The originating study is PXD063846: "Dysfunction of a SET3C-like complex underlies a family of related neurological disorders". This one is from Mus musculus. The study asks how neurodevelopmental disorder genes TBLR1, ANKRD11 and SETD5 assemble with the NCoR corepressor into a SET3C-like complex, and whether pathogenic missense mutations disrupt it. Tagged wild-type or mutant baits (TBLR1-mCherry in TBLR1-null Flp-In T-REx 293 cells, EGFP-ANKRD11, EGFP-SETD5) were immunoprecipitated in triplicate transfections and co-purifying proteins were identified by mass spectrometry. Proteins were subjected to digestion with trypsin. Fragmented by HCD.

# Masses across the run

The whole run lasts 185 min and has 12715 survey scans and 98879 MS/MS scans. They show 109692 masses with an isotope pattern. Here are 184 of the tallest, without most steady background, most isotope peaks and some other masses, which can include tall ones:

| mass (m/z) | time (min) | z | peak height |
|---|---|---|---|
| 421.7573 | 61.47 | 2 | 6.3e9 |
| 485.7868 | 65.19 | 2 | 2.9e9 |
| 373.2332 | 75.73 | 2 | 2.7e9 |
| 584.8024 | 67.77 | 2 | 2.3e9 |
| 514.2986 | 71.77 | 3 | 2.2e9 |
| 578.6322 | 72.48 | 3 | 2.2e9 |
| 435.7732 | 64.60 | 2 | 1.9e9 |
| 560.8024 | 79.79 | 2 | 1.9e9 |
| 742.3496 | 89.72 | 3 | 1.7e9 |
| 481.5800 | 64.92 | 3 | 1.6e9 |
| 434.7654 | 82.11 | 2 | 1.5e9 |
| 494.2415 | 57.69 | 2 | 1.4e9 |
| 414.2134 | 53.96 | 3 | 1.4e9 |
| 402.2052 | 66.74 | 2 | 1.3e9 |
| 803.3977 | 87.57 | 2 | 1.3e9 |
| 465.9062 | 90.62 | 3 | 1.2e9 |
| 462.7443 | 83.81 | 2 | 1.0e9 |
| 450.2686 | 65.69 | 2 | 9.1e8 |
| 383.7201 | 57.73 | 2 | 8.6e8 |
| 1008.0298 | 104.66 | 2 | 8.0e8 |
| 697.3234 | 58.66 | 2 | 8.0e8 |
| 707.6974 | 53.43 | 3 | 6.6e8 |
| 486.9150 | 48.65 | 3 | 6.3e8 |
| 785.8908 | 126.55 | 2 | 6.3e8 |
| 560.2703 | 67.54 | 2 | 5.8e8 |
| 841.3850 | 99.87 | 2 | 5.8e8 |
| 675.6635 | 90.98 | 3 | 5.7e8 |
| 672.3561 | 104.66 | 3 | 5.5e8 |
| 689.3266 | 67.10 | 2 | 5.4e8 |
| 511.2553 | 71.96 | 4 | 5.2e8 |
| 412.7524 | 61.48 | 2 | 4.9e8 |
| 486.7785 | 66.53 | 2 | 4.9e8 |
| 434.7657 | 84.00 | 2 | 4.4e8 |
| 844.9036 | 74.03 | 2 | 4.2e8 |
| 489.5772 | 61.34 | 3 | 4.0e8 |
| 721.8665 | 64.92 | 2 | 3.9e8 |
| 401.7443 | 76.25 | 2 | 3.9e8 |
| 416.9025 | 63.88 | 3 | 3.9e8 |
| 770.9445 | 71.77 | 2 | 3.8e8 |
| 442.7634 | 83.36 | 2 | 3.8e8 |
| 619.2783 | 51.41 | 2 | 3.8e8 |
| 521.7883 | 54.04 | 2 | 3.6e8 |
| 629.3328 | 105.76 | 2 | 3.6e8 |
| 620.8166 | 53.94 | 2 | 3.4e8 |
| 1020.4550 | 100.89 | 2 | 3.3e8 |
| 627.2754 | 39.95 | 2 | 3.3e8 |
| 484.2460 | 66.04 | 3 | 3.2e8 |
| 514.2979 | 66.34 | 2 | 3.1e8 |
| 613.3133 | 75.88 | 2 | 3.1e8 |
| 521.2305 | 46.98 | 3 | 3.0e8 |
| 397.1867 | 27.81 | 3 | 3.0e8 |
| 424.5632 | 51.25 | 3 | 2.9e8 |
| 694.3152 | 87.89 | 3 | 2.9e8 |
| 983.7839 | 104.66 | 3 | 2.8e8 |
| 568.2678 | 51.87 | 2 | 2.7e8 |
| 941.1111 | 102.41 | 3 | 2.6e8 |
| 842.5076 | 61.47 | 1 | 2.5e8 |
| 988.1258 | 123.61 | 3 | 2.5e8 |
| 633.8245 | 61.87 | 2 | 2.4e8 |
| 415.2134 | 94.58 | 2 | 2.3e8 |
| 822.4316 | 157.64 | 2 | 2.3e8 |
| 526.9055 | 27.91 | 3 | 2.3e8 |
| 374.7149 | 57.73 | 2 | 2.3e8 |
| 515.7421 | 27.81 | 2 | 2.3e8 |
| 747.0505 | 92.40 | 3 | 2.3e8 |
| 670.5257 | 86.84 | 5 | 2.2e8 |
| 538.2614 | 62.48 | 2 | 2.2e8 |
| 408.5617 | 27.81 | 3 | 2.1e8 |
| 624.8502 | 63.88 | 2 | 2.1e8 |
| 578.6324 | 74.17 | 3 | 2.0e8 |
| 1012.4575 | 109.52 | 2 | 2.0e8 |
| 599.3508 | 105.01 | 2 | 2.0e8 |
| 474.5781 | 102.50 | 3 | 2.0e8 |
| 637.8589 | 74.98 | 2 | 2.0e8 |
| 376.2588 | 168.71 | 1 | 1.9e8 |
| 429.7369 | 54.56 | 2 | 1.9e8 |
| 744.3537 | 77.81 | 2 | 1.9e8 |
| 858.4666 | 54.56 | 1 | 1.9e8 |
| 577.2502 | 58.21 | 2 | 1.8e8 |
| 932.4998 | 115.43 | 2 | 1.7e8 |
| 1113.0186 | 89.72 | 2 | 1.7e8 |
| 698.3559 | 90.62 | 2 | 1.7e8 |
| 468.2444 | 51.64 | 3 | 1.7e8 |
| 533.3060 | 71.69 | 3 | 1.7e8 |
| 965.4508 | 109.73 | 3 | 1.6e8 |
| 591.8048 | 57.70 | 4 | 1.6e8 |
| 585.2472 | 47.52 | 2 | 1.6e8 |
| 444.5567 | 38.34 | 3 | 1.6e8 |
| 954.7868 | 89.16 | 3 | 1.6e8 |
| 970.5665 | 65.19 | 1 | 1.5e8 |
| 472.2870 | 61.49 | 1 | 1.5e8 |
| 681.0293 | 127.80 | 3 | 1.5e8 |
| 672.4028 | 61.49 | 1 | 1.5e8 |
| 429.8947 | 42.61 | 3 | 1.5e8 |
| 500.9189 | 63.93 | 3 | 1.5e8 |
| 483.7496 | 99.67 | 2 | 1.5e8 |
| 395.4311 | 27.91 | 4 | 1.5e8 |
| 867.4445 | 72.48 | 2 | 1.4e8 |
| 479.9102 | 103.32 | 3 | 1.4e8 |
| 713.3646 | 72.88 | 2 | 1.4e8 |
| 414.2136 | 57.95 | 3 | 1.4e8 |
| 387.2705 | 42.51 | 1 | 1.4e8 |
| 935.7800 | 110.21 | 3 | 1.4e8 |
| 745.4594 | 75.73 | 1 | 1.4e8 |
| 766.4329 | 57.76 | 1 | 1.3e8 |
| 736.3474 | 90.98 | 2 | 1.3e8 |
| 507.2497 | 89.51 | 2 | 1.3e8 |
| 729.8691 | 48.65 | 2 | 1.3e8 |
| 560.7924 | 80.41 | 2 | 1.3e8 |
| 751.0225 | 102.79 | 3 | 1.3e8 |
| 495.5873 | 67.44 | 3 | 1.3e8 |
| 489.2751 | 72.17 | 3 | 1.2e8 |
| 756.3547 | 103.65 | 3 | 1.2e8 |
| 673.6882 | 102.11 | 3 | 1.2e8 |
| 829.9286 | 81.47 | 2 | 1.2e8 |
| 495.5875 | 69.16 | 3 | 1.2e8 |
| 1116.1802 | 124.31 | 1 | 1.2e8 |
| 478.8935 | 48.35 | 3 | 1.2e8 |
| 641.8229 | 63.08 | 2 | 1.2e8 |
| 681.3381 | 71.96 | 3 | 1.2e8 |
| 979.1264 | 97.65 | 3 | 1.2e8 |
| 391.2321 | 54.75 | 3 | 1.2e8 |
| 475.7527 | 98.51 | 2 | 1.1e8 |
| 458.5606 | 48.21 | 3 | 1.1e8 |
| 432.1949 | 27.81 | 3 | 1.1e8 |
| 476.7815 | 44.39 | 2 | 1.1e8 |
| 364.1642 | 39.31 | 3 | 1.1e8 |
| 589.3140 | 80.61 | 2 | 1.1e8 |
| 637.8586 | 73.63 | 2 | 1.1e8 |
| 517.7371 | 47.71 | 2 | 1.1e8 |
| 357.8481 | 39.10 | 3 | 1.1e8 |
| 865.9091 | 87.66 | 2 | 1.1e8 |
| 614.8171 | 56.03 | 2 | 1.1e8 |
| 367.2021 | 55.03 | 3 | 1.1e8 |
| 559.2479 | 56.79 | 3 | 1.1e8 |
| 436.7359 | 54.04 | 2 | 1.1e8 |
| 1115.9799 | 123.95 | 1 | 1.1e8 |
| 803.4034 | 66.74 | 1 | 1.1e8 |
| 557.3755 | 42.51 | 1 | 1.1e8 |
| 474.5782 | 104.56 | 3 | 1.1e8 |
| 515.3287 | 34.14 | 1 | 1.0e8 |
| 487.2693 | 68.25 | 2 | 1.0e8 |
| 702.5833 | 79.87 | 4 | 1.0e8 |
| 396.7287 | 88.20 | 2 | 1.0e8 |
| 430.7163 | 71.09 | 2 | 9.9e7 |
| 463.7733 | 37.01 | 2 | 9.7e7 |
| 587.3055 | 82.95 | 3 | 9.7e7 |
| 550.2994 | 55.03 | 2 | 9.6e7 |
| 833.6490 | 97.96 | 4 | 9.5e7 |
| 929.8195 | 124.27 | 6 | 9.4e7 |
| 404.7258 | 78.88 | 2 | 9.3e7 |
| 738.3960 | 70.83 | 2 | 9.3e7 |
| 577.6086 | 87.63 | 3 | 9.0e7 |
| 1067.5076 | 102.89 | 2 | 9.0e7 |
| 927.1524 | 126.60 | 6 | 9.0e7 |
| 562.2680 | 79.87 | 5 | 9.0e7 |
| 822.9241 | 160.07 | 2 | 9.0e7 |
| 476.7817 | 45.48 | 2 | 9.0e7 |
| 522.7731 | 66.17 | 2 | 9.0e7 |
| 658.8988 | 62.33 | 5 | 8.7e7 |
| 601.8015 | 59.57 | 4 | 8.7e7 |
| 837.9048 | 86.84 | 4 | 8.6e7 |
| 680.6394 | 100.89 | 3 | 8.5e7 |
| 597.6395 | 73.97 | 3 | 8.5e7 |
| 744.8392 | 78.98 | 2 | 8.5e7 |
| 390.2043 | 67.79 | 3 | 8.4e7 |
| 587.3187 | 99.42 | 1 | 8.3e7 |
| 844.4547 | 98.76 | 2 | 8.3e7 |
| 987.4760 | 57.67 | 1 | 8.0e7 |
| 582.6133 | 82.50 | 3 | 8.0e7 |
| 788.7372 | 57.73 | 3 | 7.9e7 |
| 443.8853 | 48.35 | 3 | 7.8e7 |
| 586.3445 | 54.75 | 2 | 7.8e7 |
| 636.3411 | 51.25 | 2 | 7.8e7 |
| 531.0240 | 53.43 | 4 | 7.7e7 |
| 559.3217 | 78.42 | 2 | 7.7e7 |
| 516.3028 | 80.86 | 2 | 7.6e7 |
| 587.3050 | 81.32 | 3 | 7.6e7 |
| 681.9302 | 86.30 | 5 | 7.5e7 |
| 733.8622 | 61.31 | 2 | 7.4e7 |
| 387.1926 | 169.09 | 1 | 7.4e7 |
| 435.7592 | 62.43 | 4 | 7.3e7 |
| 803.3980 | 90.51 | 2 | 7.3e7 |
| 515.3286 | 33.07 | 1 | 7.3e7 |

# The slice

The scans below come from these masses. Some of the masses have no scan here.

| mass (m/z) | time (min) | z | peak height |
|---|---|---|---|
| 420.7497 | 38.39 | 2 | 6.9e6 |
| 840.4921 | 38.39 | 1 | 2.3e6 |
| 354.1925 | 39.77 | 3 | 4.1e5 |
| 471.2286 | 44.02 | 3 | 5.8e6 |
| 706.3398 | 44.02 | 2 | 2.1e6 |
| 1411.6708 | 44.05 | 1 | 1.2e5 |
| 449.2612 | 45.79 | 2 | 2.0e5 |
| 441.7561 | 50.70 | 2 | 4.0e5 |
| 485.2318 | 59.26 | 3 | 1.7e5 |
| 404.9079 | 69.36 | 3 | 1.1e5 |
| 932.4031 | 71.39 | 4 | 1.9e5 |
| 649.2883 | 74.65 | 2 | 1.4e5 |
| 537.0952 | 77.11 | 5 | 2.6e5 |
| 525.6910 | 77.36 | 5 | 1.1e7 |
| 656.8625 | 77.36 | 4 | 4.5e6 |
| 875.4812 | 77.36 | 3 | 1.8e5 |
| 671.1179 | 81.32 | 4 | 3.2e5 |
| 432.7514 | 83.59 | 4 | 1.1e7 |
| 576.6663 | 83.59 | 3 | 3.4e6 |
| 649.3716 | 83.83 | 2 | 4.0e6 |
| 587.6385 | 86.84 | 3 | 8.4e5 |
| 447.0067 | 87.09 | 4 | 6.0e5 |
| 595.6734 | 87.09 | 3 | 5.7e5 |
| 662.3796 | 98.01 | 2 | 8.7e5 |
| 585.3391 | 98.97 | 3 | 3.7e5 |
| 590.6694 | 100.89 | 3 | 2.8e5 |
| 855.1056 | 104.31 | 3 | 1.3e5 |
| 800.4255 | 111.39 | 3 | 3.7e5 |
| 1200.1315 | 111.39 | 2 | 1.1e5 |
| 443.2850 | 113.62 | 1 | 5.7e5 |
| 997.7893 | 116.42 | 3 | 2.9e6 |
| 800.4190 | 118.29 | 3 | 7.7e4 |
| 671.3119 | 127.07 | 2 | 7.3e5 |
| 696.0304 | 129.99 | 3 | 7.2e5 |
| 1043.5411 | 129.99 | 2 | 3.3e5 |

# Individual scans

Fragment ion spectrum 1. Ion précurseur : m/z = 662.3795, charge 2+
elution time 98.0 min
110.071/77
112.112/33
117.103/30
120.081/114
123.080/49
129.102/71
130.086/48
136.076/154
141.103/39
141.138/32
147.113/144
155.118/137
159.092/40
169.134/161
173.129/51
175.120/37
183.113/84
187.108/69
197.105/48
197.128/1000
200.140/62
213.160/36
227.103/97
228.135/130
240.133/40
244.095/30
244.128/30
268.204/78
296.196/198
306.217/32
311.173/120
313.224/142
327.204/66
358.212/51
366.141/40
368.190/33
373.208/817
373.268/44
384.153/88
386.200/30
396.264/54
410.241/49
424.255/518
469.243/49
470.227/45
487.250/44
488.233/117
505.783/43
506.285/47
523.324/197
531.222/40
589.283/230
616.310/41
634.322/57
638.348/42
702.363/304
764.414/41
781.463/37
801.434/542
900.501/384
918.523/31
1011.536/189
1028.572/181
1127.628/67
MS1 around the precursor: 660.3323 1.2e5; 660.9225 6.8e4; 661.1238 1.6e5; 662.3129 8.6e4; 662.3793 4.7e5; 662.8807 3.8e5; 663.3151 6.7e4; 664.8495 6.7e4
Matches: {"[+26.0157]-LGVQVVITDPEK": "90%"}
Identified fragments:
  197.13 b_2
  373.21 y_3
  801.43 y_7
  424.26 b_4
  900.50 y_8
  702.36 y_6
  589.28 y_5
  296.20 b_3
  523.32 b_5
  1011.54 y_9-NH3
  169.13 a_2
  147.11 y_1
  228.14 int VQ
  488.23 y_4
  227.10 int PE
  268.20 a_3
  129.10 y_1-H2O
  1127.63 y_10
  327.20 int VQV
  200.14 int VQ-CO
  130.09 y_1-NH3
  506.29 y_9-H2O²⁺ isotope
  470.23 y_4-H2O
  505.78 y_9-H2O²⁺
  213.16 int VI
  112.11 a_1

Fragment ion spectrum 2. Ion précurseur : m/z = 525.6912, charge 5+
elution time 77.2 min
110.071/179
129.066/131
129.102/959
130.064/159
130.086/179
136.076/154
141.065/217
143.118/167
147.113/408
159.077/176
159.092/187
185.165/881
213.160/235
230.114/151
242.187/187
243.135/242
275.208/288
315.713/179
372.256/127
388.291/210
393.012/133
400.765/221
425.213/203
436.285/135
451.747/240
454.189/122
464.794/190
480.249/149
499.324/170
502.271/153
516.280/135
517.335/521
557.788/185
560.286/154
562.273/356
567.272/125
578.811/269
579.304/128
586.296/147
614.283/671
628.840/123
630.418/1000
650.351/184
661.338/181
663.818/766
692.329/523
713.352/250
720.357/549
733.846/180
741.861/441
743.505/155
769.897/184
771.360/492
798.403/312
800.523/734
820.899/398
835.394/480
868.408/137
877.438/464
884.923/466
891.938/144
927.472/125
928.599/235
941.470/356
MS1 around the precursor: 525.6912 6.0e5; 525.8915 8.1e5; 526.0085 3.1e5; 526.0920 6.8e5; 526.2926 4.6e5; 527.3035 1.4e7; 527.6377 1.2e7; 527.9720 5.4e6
Matches: {"IVSRPEELREDDVGTGAGLLEIKK": "99%"}
Identified fragments:
  630.42 y_5
  129.10 y_1-H2O
  185.17 a_2
  800.52 y_7
  720.36 b_12²⁺
  517.34 y_4
  877.44 b_16²⁺
  147.11 y_1
  941.47 b_18²⁺
  798.40 b_14²⁺
  275.21 y_2
  243.14 int EL
  213.16 b_2
  400.77 y_7²⁺
  141.07 int GT-H2O
  388.29 y_3
  464.79 y_9²⁺
  242.19 int IK
  769.90 b_13²⁺
  130.09 y_1-NH3
  315.71 y_5²⁺
  159.08 int GT
  499.32 y_4-H2O
  743.51 y_6
  230.11 int TGA
  436.29 y_8²⁺
  129.07 int GA
  372.26 y_6²⁺

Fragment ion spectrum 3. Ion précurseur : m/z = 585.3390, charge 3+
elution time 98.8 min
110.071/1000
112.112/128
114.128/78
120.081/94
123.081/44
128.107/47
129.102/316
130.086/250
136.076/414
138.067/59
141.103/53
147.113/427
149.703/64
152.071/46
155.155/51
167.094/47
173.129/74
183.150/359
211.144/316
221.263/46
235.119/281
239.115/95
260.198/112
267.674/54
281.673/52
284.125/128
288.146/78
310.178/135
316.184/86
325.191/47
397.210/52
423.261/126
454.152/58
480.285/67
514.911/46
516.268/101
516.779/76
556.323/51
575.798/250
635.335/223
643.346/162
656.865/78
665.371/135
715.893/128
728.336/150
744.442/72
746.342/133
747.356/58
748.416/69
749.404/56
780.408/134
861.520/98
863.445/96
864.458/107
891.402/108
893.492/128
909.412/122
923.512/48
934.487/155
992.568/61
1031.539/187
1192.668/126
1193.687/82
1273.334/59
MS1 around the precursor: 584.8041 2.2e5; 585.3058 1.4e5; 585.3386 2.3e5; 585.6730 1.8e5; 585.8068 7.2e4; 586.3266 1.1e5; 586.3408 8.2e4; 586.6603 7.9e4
Matches: {"[+26.0157]-LALTHSLVLHYGLYK": "90%"}
Identified fragments:
  110.07 imm(H)
  147.11 y_1
  136.08 imm(Y)
  183.15 a_2
  129.10 y_1-H2O
  211.14 b_2
  130.09 y_1-NH3
  643.35 y_5
  310.18 y_2
  665.37 y_11²⁺
  780.41 y_6
  715.89 y_12²⁺
  112.11 a_1
  893.49 y_7
  423.26 y_3
  1192.67 y_10
  861.52 b_8
  239.12 int TH
  316.18 b_6-H2O²⁺
  656.87 y_11-NH3²⁺
  744.44 b_7-H2O
  480.29 y_4
  992.57 y_8
  281.67 b_5²⁺
  325.19 b_6²⁺

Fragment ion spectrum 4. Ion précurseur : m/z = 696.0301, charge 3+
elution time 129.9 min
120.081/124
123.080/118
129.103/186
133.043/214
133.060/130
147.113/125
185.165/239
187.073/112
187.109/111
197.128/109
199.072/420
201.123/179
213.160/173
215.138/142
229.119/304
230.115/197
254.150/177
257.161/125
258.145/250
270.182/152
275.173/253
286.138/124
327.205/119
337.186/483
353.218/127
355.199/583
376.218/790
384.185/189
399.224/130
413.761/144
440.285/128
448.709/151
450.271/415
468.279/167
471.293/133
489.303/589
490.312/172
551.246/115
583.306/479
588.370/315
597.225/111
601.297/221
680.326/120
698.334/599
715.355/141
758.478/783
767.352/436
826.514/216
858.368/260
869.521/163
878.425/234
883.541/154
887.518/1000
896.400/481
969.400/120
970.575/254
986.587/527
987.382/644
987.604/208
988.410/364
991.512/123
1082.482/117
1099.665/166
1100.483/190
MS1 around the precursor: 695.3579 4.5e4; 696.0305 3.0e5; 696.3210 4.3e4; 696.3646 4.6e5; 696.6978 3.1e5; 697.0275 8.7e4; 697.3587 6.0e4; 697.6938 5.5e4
Matches: {"[+26.0157]-LGGTIDDC[+57.0215]ELVEGLVLTQK": "90%"}
Identified fragments:
  887.52 y_8
  376.22 y_3
  758.48 y_7
  698.33 b_7
  489.30 y_4
  355.20 b_4
  986.59 y_9
  337.19 b_4-H2O
  583.31 b_6
  450.27 b_5-H2O
  588.37 y_5
  229.12 int ID
  858.37 b_8
  275.17 y_2
  258.15 y_2-NH3
  185.17 int LV-CO
  133.04 imm(C(cam))
  230.12 int TQ
  1100.48 b_10
  129.10 y_1-H2O
  201.12 int ID-CO
  254.15 b_3
  213.16 int LV
  468.28 b_5
  1099.67 y_10
  869.52 y_8-H2O
  270.18 int GLV
  215.14 int TI
  471.29 y_4-H2O
  399.22 int LVEG
  440.29 a_5
  147.11 y_1
  257.16 y_2-H2O
  286.14 int VEG
  969.40 b_9-H2O
  680.33 b_7-H2O
  327.21 a_4
  1082.48 b_10-H2O
  187.07 int EG
  197.13 b_2

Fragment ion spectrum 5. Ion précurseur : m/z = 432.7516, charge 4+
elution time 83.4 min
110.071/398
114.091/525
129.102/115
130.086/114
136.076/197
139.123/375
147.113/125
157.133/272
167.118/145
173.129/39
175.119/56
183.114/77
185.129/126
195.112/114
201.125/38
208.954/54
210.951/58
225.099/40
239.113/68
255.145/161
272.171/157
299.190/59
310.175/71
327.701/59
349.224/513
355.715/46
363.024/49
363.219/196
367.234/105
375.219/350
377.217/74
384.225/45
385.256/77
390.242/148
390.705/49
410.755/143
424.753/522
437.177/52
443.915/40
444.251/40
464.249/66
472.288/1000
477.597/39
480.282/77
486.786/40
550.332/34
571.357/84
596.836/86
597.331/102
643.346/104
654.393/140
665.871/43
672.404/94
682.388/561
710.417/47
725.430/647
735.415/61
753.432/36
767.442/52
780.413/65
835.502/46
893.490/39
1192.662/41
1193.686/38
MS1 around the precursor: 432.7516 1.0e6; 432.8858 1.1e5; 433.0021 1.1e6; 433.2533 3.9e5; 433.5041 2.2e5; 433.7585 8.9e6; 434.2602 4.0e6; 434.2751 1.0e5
Compared with scan 3, this peptide measures about 26.02 Da lighter. Shared peaks include scan 3's y_1, y_2, y_4, y_5, y_6, y_7 and y_10. Moved by the same mass: scan 3's b_2 to 185.13, b_8 to 835.50.
Matches: {"LALTHSLVLHYGLYK": "99%"}
Identified fragments:
  110.07 imm(H)
  157.13 a_2
  136.08 imm(Y)
  167.12 b_2-H2O
  185.13 b_2
  147.11 y_1
  129.10 y_1-H2O
  130.09 y_1-NH3
  643.35 y_5
  596.84 y_10²⁺
  480.28 y_4
  310.18 y_2
  780.41 y_6
  390.71 y_6²⁺
  835.50 b_8
  1192.66 y_10
  444.25 y_11³⁺ isotope
  443.92 y_11³⁺
  893.49 y_7
  477.60 y_12³⁺

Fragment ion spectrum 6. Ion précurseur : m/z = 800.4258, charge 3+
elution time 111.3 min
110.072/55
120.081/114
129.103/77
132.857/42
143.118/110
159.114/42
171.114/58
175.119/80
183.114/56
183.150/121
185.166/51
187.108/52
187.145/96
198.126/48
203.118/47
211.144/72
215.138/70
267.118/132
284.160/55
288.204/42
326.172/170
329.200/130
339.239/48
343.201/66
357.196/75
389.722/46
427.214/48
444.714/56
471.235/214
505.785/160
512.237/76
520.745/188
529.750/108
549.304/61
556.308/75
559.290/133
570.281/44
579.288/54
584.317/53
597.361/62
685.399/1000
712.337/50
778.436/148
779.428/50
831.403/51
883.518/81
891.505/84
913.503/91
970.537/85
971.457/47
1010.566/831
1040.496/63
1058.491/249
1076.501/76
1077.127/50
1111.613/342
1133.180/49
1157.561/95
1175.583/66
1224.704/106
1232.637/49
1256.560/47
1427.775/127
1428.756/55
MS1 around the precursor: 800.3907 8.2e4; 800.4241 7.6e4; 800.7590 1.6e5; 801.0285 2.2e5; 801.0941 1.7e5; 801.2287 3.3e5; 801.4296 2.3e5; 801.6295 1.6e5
Matches: {"PSVFQGTNGTSVITPLDPTAQLR": "99%"}
Identified fragments:
  685.40 y_6
  1010.57 y_9
  1111.61 y_10
  1058.49 b_11-H2O
  326.17 int PLD
  505.79 y_9²⁺
  559.29 b_5
  183.15 int PL-CO
  120.08 imm(F)
  1224.70 y_11
  187.15 int IT-CO
  1157.56 b_12-H2O
  913.50 y_8
  175.12 y_1
  1076.50 b_11
  556.31 y_10²⁺
  211.14 int PL
  215.14 int IT
  343.20 y_6²⁺
  1175.58 b_12
  284.16 b_3
  187.11 int SV
  831.40 b_8
  971.46 b_10-H2O
  159.11 int SV-CO
  288.20 y_2

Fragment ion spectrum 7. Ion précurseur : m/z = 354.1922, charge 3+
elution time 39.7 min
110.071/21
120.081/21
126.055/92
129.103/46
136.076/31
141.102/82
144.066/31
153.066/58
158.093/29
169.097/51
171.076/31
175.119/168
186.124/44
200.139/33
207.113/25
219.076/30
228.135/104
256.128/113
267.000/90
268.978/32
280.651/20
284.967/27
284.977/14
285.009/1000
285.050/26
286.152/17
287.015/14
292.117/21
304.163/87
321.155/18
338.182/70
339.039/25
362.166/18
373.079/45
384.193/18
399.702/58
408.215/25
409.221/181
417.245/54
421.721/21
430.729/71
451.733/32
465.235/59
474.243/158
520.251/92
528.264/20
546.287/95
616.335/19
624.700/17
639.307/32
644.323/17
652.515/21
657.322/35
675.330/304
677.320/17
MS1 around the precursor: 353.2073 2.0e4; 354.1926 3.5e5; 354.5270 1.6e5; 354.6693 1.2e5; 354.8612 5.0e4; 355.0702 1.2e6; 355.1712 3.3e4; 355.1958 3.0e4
Matches: {"LSK[+57.0215]EEIER": "75%"}
Identified fragments:
  675.33 y_5
  175.12 y_1
  474.24 y_7²⁺
  546.29 y_4
  304.16 y_2
  430.73 y_6²⁺
  465.24 y_7-H2O²⁺
  417.25 y_3
  657.32 y_5-H2O
  158.09 y_1-NH3
  421.72 y_6-H2O²⁺
  644.32 b_5
  286.15 y_2-H2O

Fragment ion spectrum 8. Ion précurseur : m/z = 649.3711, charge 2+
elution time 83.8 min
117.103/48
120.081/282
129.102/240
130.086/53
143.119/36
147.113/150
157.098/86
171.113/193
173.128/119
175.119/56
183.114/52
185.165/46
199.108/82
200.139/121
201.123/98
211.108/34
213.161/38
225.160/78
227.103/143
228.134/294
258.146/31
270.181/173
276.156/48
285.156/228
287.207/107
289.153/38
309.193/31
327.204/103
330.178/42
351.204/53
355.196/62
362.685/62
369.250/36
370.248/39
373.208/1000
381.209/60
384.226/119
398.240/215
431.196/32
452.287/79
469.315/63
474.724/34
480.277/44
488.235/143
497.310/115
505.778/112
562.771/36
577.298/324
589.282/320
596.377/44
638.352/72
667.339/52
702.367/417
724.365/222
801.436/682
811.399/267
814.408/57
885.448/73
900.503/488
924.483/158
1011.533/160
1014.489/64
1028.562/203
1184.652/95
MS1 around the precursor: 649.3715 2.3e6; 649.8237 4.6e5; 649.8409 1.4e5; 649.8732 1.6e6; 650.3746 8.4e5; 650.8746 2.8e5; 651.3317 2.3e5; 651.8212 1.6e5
Compared with scan 1, this peptide measures about 26.02 Da lighter. The peaks in common include that scan's y_1, y_3, y_4, y_5, y_6, y_7 and y_8. Shifted by that mass: that scan's b_2 to 171.11, b_3 to 270.18, b_4 to 398.24, b_5 to 497.31.
Matches: {"LGVQVVITDPEK": "99%"}
Identified fragments:
  373.21 y_3
  801.44 y_7
  900.50 y_8
  702.37 y_6
  589.28 y_5
  228.13 int VQ
  129.10 y_1-H2O
  285.16 int GVQ
  398.24 b_4
  1028.56 y_9
  171.11 b_2
  270.18 b_3
  1011.53 y_9-NH3
  147.11 y_1
  488.24 y_4
  227.10 int PE
  200.14 int VQ-CO
  384.23 int GVQV
  497.31 b_5
  505.78 y_9-H2O²⁺
  327.20 int VQV
  1184.65 y_11
  157.10 int GV
  199.11 int PE-CO
  469.32 a_5
  355.20 y_3-H2O
  381.21 b_4-NH3
  130.09 y_1-NH3
  276.16 y_2
  185.17 int VI-CO
  480.28 b_5-NH3
  596.38 b_6
  213.16 int VI
  143.12 a_2
  258.15 y_2-H2O

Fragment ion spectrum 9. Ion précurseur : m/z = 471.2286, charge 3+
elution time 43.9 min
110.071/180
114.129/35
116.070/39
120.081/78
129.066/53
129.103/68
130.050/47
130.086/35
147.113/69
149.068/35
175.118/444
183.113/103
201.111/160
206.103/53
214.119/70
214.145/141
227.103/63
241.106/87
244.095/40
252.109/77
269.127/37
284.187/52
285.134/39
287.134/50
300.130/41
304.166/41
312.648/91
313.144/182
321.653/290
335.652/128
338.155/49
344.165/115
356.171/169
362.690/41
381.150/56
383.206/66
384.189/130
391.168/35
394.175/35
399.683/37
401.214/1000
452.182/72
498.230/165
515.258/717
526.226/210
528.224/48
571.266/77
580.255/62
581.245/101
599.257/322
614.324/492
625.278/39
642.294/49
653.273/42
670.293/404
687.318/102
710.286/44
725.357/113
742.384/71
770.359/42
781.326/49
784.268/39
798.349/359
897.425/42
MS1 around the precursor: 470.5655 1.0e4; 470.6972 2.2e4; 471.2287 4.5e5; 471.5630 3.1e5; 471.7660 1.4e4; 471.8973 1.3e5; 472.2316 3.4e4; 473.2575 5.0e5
Matches: {"AFHNEAQVNPER": "99%"}
Identified fragments:
  401.21 y_3
  515.26 y_4
  614.32 y_5
  175.12 y_1
  670.29 b_6
  798.35 b_7
  599.26 b_5
  110.07 imm(H)
  356.17 b_3
  498.23 y_4-NH3
  201.11 y_3²⁺
  384.19 y_3-NH3
  335.65 b_6²⁺
  725.36 y_6-NH3
  581.25 b_5-H2O
  120.08 imm(F)
  252.11 int HN
  571.27 a_5
  742.38 y_6
  214.12 int VN
  383.21 y_3-H2O
  227.10 int PE
  381.15 int HNE
  287.13 y_2-NH3
  338.16 b_3-H2O
  781.33 b_7-NH3
  528.22 int FHNE
  653.27 b_6-NH3
  770.36 a_7
  897.43 b_8
  300.13 b_5²⁺
  362.69 y_6-H2O²⁺
  304.17 y_2
  285.13 int FH
  399.68 b_7²⁺
  391.17 b_7-NH3²⁺

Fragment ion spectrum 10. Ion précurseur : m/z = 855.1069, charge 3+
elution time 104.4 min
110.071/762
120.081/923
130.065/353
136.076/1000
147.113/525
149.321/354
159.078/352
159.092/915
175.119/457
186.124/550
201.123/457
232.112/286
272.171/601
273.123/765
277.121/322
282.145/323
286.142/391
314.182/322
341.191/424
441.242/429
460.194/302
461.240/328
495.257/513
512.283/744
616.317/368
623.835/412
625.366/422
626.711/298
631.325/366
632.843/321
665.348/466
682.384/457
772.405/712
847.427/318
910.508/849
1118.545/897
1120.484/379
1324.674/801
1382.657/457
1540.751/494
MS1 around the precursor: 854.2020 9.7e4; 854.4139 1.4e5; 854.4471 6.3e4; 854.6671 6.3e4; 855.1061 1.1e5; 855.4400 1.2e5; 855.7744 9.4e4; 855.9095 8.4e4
Matches: {"[+26.0157]-AKNTAIGIDLGTTYSC[+57.0215]VGVFQHGK": "85%"}
Identified fragments:
  136.08 imm(Y)
  120.08 imm(F)
  1118.55 y_10
  910.51 b_9
  110.07 imm(H)
  512.28 b_5
  772.41 y_7
  186.12 y_2-H2O
  147.11 y_1
  495.26 b_5-NH3
  1540.75 y_14
  682.38 b_7
  1382.66 y_12
  441.24 b_4
  341.19 y_3
  625.37 b_6
  286.14 int GID
  616.32 y_5
  159.08 int GT
  632.84 b_13-H2O²⁺

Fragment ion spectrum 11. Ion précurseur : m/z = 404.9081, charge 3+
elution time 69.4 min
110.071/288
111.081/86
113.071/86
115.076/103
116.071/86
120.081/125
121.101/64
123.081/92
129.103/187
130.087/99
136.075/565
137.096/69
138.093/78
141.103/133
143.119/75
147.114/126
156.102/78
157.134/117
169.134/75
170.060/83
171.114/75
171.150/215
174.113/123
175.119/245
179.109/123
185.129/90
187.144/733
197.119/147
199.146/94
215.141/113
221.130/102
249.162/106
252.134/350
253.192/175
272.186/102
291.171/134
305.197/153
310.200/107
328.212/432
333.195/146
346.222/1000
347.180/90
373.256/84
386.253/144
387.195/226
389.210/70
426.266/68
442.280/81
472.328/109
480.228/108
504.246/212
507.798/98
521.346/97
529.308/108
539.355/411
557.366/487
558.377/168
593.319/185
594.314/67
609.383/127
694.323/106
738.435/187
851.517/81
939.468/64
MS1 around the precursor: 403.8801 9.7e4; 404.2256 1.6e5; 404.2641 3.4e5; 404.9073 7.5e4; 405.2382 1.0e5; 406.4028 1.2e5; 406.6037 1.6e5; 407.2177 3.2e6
Matches: {"VVYLEHVVVR": "99%"}
Identified fragments:
  136.08 imm(Y)
  110.07 imm(H)
  175.12 y_1
  171.15 a_2
  738.44 y_6
  305.20 y_5²⁺
  609.38 y_5
  472.33 y_4
  507.80 y_8²⁺
  199.15 b_2
  373.26 y_3
  851.52 y_7
  426.27 y_7²⁺

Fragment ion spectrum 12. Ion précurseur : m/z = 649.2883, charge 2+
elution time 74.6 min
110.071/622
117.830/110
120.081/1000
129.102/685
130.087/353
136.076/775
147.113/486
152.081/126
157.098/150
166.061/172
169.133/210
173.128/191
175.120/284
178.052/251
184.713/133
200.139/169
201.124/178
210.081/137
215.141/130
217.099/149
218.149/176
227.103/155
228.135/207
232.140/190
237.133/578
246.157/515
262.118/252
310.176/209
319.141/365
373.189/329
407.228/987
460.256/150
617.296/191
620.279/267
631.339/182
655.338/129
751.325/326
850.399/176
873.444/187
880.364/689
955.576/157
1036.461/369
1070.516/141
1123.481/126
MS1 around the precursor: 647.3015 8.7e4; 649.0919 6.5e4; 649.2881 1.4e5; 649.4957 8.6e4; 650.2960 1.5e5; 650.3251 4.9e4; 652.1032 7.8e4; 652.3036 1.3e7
Matches: {"FNGVEMC[+57.0215]VDAR": "99%"}
Identified fragments:
  120.08 imm(F)
  880.36 y_7
  246.16 y_2
  1036.46 y_9
  319.14 b_3
  751.33 y_6
  175.12 y_1
  620.28 y_5
  262.12 b_2
  460.26 y_4

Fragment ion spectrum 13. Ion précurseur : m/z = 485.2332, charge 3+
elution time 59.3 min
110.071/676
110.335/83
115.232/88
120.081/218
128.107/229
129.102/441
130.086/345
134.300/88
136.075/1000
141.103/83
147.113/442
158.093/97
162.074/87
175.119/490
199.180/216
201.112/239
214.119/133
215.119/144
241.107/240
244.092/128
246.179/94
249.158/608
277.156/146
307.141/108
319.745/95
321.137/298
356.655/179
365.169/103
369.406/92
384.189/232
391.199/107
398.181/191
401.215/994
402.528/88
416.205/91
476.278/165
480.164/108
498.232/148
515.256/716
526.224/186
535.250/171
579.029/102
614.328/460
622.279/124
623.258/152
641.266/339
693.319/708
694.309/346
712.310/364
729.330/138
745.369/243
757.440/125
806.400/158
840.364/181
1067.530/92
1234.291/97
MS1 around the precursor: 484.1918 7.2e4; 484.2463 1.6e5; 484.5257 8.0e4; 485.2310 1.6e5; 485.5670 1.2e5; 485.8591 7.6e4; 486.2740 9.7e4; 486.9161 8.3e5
Compared with scan 9, this peptide measures about 42.01 Da heavier. The peaks in common include scan 9's y_1, y_3, y_3²⁺, y_4 and y_5. Moved by the same mass, divided by the ion's charge: scan 9's b_3 to 398.18, b_5 to 641.27, b_5²⁺ to 321.14, b_6 to 712.31, b_6²⁺ to 356.66.
Matches: {"[+42.0106]-AFHNEAQVNPER": "85%"}
Identified fragments:
  401.22 y_3
  515.26 y_4
  110.07 imm(H)
  175.12 y_1
  614.33 y_5
  712.31 b_6
  641.27 b_5
  321.14 b_5²⁺
  201.11 y_3²⁺
  384.19 y_3-NH3
  120.08 imm(F)
  398.18 b_3
  840.36 b_7
  356.66 b_6²⁺
  623.26 b_5-H2O
  498.23 y_4-NH3
  214.12 int VN
  244.09 int NE
  158.09 y_1-NH3

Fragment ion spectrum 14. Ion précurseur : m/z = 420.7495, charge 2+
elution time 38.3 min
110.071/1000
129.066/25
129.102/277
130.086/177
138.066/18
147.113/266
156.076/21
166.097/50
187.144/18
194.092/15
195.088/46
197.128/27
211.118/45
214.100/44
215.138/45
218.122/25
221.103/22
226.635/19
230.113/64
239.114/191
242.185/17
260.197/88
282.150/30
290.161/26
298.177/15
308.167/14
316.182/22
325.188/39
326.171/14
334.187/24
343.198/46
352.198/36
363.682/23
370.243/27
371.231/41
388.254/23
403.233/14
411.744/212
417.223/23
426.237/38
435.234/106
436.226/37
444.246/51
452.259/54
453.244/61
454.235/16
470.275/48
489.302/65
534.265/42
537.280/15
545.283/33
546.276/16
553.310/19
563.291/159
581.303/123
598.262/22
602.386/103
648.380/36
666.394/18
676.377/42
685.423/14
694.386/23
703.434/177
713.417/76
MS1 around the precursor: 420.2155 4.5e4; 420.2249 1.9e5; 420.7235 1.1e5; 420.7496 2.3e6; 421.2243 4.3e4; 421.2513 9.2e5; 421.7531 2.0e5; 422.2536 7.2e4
Matches: {"HTLTQIK": "99%"}
Identified fragments:
  110.07 imm(H)
  129.10 y_1-H2O
  147.11 y_1
  411.74 precursor-H2O²⁺
  239.11 b_2
  130.09 y_1-NH3
  703.43 y_6
  563.29 b_5-H2O
  581.30 b_5
  435.23 b_4-H2O
  602.39 y_5
  260.20 y_2
  489.30 y_4
  230.11 int TQ
  453.24 b_4
  444.25 int TLTQ
  343.20 int LTQ
  211.12 a_2
  215.14 int TL
  676.38 b_6-H2O
  371.23 y_3-NH3
  325.19 int LTQ-H2O
  352.20 b_3
  282.15 b_5-H2O²⁺
  370.24 y_3-H2O
  197.13 int TL-H2O
  218.12 b_4-H2O²⁺
  334.19 b_3-H2O
  388.25 y_3
  694.39 b_6
  221.10 b_2-H2O
  553.31 a_5
  187.14 int TL-CO
  666.39 a_6
  242.19 y_2-H2O
  685.42 y_6-H2O

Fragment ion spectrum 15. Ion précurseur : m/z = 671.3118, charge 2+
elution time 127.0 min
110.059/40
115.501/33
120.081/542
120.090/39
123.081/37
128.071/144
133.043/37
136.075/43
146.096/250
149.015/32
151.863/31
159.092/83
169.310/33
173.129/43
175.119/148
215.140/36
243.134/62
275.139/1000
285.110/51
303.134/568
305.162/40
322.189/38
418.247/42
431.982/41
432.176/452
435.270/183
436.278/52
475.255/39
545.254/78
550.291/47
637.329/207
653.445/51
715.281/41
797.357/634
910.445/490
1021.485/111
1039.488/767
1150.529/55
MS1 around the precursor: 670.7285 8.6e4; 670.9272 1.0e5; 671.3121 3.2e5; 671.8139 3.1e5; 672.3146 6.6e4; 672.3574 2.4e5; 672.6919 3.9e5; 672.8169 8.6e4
Matches: {"[+26.0157]-FEELC[+57.0215]SDLFR": "90%"}
Identified fragments:
  275.14 a_2
  1039.49 y_8
  797.36 y_6
  303.13 b_2
  120.08 imm(F)
  910.45 y_7
  432.18 b_3
  146.10 a_1
  637.33 y_5
  435.27 y_3
  175.12 y_1
  1021.49 y_8-H2O
  545.25 b_4
  243.13 int EL
  1150.53 y_9-H2O
  550.29 y_4
  418.25 y_3-NH3
  305.16 y_2-NH3
  322.19 y_2
  133.04 imm(C(cam))
  215.14 int EL-CO

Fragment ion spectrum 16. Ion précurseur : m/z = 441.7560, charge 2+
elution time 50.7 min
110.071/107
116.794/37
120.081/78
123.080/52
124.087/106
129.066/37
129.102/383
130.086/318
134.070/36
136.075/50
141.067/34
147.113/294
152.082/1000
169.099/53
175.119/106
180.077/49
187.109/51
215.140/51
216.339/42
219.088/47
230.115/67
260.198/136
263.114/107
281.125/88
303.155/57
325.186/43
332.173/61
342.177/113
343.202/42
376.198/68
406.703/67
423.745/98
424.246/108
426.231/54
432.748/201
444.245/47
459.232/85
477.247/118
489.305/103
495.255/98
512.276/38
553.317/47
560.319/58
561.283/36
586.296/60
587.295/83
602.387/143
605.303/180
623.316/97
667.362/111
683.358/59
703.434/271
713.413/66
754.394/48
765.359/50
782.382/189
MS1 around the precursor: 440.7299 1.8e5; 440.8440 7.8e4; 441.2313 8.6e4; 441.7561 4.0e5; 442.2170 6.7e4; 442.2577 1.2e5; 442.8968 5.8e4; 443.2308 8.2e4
Compared with scan 14, the neutral mass is about 42.01 Da heavier. Shared peaks include scan 14's y_1, y_2, y_4, y_5 and y_6. Moved by the same mass: scan 14's b_2 to 281.13, b_4 to 495.26, b_5 to 623.32.
Matches: {"[+42.0106]-HTLTQIK": "90%"}
Identified fragments:
  152.08 a_1
  129.10 y_1-H2O
  130.09 y_1-NH3
  147.11 y_1
  703.43 y_6
  432.75 precursor-H2O²⁺
  605.30 b_5-H2O
  602.39 y_5
  260.20 y_2
  477.25 b_4-H2O
  263.11 b_2-H2O
  110.07 imm(H)
  489.31 y_4
  495.26 b_4
  623.32 b_5
  281.13 b_2
  376.20 b_3-H2O
  230.12 int TQ
  303.16 b_5-H2O²⁺
  215.14 int TL
  180.08 b_1
  444.25 int TLTQ

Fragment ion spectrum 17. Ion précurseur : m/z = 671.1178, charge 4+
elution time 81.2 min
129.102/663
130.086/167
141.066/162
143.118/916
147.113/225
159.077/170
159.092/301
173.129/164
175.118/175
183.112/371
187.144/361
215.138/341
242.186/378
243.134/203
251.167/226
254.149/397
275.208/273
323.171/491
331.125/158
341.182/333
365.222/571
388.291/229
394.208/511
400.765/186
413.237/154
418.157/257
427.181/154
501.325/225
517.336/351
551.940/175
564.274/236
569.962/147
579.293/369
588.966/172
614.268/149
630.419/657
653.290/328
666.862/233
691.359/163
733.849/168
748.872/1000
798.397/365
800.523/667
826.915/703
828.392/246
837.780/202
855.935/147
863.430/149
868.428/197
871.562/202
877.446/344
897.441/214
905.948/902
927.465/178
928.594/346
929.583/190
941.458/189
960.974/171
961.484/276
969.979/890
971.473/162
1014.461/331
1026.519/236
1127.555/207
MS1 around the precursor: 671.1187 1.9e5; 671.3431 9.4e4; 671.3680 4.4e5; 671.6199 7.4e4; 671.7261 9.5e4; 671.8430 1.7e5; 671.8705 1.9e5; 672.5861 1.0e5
Matches: {"[+57.0215]-IVSRPEELREDDVGTGAGLLEIKK": "35%", "IVSRPEELRED[+57.0215]DVGTGAGLLEIKK": "10%", "IVSRPEELRE[+57.0215]DDVGTGAGLLEIKK": "10%", "IVSRPEE[+57.0215]LREDDVGTGAGLLEIKK": "10%"}
Localization is not certain.
Identified fragments (best match):
  748.87 b_12²⁺
  143.12 a_1
  905.95 b_16²⁺
  969.98 b_18²⁺
  826.92 b_14²⁺
  800.52 y_7
  129.10 y_1-H2O
  630.42 y_5
  242.19 a_2
  798.40 b_13²⁺
  517.34 y_4
  877.45 b_15²⁺
  215.14 int EL-CO
  275.21 y_2
  1026.52 b_19²⁺
  666.86 precursor-NH3⁴⁺
  388.29 y_3
  147.11 y_1
  897.44 b_16-NH3²⁺
  243.13 int EL
  871.56 y_8
  837.78 y_23³⁺
  868.43 b_15-H2O²⁺
  941.46 b_17²⁺
  400.77 y_7²⁺
  960.97 b_18-H2O²⁺
  159.08 int GT
  130.09 y_1-NH3
  691.36 b_11²⁺
  141.07 int GT-H2O
  413.24 int GLLE

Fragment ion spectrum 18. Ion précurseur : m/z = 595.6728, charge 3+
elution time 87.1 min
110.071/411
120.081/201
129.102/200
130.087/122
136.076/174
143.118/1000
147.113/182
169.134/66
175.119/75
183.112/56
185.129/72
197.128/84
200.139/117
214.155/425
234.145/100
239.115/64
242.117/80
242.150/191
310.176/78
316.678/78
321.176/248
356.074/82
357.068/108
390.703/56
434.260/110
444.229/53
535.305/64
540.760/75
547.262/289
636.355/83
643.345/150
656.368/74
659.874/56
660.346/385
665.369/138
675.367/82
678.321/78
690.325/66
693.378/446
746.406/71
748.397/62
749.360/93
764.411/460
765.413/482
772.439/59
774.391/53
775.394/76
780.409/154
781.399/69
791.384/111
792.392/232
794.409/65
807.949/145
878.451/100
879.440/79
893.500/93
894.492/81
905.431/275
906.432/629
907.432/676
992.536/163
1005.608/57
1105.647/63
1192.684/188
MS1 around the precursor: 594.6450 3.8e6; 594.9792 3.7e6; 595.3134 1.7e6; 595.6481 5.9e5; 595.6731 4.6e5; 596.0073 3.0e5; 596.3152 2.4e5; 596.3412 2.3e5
Compared with scan 5, the neutral mass is about 57.02 Da heavier. Shared peaks include scan 5's y_1, y_2, y_5, y_6, y_6²⁺, y_7 and y_10. Moved by the same mass: that scan's b_2 to 242.15.
Matches: {"[+57.0215]-LALTHSLVLHYGLYK": "85%"}
Identified fragments:
  143.12 a_1
  214.16 a_2
  110.07 imm(H)
  129.10 y_1-H2O
  242.15 b_2
  1192.68 y_10
  147.11 y_1
  136.08 imm(Y)
  780.41 y_6
  643.35 y_5
  807.95 y_14²⁺
  665.37 y_11²⁺
  130.09 y_1-NH3
  893.50 y_7
  310.18 y_2
  656.37 y_11-H2O²⁺
  1105.65 y_9
  772.44 y_13²⁺
  1005.61 b_9
  390.70 y_6²⁺

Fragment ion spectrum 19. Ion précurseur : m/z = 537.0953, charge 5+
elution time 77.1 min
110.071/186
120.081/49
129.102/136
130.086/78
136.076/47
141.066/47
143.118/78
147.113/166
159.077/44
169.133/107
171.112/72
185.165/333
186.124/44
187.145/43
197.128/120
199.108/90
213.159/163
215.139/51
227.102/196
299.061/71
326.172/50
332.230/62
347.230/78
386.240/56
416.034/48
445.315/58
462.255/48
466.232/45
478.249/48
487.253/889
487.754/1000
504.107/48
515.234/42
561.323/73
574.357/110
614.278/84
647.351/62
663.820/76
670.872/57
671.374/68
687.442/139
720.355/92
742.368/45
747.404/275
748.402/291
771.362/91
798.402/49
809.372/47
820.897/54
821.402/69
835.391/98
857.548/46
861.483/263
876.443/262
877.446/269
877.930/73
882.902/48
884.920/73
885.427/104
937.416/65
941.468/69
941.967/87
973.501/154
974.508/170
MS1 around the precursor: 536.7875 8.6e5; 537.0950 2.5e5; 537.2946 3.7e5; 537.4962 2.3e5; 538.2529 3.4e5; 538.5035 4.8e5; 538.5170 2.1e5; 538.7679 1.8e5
Matches: {"IVSRPEELREDDVGTGAGLLEIK[+57.0215]K": "40%"}
Identified fragments:
  185.17 a_2
  877.45 b_16²⁺
  147.11 y_1
  213.16 b_2
  687.44 y_5
  129.10 y_1-H2O
  574.36 y_4
  720.36 b_12²⁺
  941.97 b_18²⁺ isotope
  130.09 y_1-NH3
  941.47 b_18²⁺
  671.37 y_13-NH3²⁺ isotope
  332.23 y_2
  445.32 y_3
  670.87 y_13-NH3²⁺
  798.40 b_14²⁺
  857.55 y_7

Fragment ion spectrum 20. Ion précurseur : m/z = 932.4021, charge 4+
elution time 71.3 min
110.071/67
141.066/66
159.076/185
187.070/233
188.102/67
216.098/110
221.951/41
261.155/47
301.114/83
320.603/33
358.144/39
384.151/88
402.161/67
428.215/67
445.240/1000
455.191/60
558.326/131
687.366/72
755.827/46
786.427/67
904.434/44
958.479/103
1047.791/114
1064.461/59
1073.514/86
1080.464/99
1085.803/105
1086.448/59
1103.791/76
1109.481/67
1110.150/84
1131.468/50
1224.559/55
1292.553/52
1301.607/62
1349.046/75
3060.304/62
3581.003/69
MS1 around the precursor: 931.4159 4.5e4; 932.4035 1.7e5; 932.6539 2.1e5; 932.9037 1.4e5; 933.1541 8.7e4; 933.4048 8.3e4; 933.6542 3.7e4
Matches: {"GENTANGEENGAHTIANNHTDMM[+15.9949]EVDGDVEIPSNK": "45%", "GENTANGEENGAHTIANNHTDM[+15.9949]MEVDGDVEIPSNK": "40%"}
Localization is not certain.
Identified fragments (best match):
  445.24 y_4
  187.07 b_2
  159.08 a_2
  558.33 y_5
  216.10 int NT
  958.48 y_9
  384.15 b_4-H2O
  1073.51 y_10
  301.11 b_3
  687.37 y_6
  786.43 y_7
  402.16 b_4
  110.07 imm(H)
  428.22 y_4-NH3
  188.10 int NT-CO
  1301.61 y_12
  455.19 b_5-H2O
  1131.47 b_22-NH3²⁺
  261.16 y_2

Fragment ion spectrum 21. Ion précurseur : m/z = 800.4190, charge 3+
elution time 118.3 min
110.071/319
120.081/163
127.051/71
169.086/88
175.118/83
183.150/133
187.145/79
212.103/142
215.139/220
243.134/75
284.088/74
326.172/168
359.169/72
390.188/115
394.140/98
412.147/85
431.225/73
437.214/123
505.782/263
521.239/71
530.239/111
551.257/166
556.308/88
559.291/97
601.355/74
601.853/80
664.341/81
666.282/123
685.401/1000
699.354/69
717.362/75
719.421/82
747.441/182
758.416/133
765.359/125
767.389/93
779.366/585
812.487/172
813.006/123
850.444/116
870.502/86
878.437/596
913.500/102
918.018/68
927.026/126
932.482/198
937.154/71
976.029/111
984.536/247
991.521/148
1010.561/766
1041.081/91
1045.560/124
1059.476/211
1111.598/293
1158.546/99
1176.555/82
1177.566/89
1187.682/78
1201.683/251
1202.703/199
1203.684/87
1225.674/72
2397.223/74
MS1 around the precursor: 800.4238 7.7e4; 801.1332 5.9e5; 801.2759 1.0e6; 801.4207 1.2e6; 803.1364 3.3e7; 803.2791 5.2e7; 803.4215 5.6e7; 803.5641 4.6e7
Same precursor as scan 6, but 7 min later. Shared peaks include scan 6's b_5, y_1, y_6, y_8, y_9, y_9²⁺, y_10 and y_10²⁺.
Matches: {"PSVFQGTNGTSVITPLDPTAQLR": "90%"}
Identified fragments:
  685.40 y_6
  1010.56 y_9
  1111.60 y_10
  505.78 y_9²⁺
  1059.48 b_11-NH3
  326.17 int PLD
  120.08 imm(F)
  976.03 y_19-H2O²⁺
  913.50 y_8
  1158.55 b_12-NH3
  559.29 b_5
  556.31 y_10²⁺
  175.12 y_1
  717.36 b_7
  431.23 b_4
  699.35 b_7-H2O

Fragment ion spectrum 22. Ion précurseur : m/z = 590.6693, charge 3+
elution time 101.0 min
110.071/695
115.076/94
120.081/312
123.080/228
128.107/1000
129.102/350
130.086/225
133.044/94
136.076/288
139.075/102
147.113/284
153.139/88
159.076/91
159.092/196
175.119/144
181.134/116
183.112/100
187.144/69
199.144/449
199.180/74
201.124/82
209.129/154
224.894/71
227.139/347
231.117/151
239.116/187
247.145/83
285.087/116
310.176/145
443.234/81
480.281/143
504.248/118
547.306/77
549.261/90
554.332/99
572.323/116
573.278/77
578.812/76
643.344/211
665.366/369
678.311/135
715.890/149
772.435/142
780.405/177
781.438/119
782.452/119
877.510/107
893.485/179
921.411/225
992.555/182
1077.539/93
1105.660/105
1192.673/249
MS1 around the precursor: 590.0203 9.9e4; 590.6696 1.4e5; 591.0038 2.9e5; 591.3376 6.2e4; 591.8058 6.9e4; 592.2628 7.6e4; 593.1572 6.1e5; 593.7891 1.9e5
Relative to scan 18, the neutral mass is about 15.01 Da lighter. Recurring here: scan 18's y_1, y_2, y_5, y_6, y_7, y_10 and y_13²⁺. Shifted by that mass: that scan's b_2 to 227.14.
Matches: {"[+42.0106]-LALTHSLVLHYGLYK": "90%"}
Identified fragments:
  128.11 a_1
  110.07 imm(H)
  199.14 a_2
  665.37 b_6
  129.10 y_1-H2O
  227.14 b_2
  136.08 imm(Y)
  147.11 y_1
  1192.67 y_10
  130.09 y_1-NH3
  643.34 y_5
  239.12 int TH
  992.56 y_8
  893.49 y_7
  780.41 y_6
  209.13 b_2-H2O
  715.89 y_12²⁺
  310.18 y_2
  480.28 y_4
  772.44 y_13²⁺
  877.51 b_8
  183.11 int SL-H2O
  201.12 int SL

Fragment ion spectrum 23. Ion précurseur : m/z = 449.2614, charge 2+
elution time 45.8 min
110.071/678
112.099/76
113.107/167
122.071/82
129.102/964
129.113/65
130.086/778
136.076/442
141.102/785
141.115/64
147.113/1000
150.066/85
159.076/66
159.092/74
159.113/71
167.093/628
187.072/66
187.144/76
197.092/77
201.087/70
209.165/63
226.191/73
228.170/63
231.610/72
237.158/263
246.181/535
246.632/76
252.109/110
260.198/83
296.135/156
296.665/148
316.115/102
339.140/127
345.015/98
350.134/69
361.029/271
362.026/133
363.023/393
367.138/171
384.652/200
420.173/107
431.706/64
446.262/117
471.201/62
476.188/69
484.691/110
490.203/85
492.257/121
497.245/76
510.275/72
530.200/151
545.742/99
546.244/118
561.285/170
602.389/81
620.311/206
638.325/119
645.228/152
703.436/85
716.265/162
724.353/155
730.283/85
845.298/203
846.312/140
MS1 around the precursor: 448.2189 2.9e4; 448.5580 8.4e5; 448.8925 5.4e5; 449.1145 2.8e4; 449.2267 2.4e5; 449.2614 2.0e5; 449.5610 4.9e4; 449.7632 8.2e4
Matches: {"H[+57.0215]TLTQIK": "50%", "[+57.0215]-HTLTQIK": "40%"}
Localization is not certain.
Identified fragments (best match):
  147.11 y_1
  129.10 y_1-H2O
  130.09 y_1-NH3
  110.07 imm(H)
  167.09 a_1
  620.31 b_5-H2O
  296.14 b_2
  492.26 b_4-H2O
  638.33 b_5
  703.44 y_6
  260.20 y_2
  602.39 y_5
  246.63 b_4-H2O²⁺
  510.28 b_4

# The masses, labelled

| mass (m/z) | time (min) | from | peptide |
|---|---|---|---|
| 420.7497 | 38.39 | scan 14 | HTLTQIK |
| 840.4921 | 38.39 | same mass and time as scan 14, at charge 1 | HTLTQIK |
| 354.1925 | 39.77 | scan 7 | LSK[+57.0215]EEIER (uncertain) |
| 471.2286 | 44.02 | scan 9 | AFHNEAQVNPER |
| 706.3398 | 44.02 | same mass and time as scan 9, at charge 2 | AFHNEAQVNPER |
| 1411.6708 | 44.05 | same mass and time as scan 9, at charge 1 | AFHNEAQVNPER |
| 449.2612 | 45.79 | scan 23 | H[+57.0215]TLTQIK (site uncertain) |
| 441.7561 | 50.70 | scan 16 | [+42.0106]-HTLTQIK |
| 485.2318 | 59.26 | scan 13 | [+42.0106]-AFHNEAQVNPER |
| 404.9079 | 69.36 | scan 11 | VVYLEHVVVR |
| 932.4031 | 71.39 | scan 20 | GENTANGEENGAHTIANNHTDMM[+15.9949]EVDGDVEIPSNK (site uncertain) |
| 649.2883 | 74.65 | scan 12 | FNGVEMC[+57.0215]VDAR |
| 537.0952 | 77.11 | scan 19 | IVSRPEELREDDVGTGAGLLEIK[+57.0215]K (only a guess) |
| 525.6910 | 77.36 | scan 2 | IVSRPEELREDDVGTGAGLLEIKK |
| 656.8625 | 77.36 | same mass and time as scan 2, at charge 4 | IVSRPEELREDDVGTGAGLLEIKK |
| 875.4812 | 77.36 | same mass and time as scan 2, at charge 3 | IVSRPEELREDDVGTGAGLLEIKK |
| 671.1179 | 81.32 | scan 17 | [+57.0215]-IVSRPEELREDDVGTGAGLLEIKK (only a guess) |
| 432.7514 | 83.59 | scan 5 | LALTHSLVLHYGLYK |
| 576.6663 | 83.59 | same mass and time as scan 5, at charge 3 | LALTHSLVLHYGLYK |
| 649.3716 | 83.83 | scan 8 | LGVQVVITDPEK |
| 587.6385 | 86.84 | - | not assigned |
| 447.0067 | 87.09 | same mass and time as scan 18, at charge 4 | [+57.0215]-LALTHSLVLHYGLYK |
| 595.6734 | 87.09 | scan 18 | [+57.0215]-LALTHSLVLHYGLYK |
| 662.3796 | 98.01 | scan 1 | [+26.0157]-LGVQVVITDPEK |
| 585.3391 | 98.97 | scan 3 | [+26.0157]-LALTHSLVLHYGLYK |
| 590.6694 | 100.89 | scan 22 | [+42.0106]-LALTHSLVLHYGLYK |
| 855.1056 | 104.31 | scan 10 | [+26.0157]-AKNTAIGIDLGTTYSC[+57.0215]VGVFQHGK |
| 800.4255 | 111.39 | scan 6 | PSVFQGTNGTSVITPLDPTAQLR |
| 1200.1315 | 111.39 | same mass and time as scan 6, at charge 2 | PSVFQGTNGTSVITPLDPTAQLR |
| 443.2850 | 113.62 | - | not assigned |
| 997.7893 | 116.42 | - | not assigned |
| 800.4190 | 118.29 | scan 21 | PSVFQGTNGTSVITPLDPTAQLR |
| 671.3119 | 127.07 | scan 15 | [+26.0157]-FEELC[+57.0215]SDLFR |
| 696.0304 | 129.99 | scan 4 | [+26.0157]-LGGTIDDC[+57.0215]ELVEGLVLTQK |
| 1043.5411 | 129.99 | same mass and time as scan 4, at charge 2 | [+26.0157]-LGGTIDDC[+57.0215]ELVEGLVLTQK |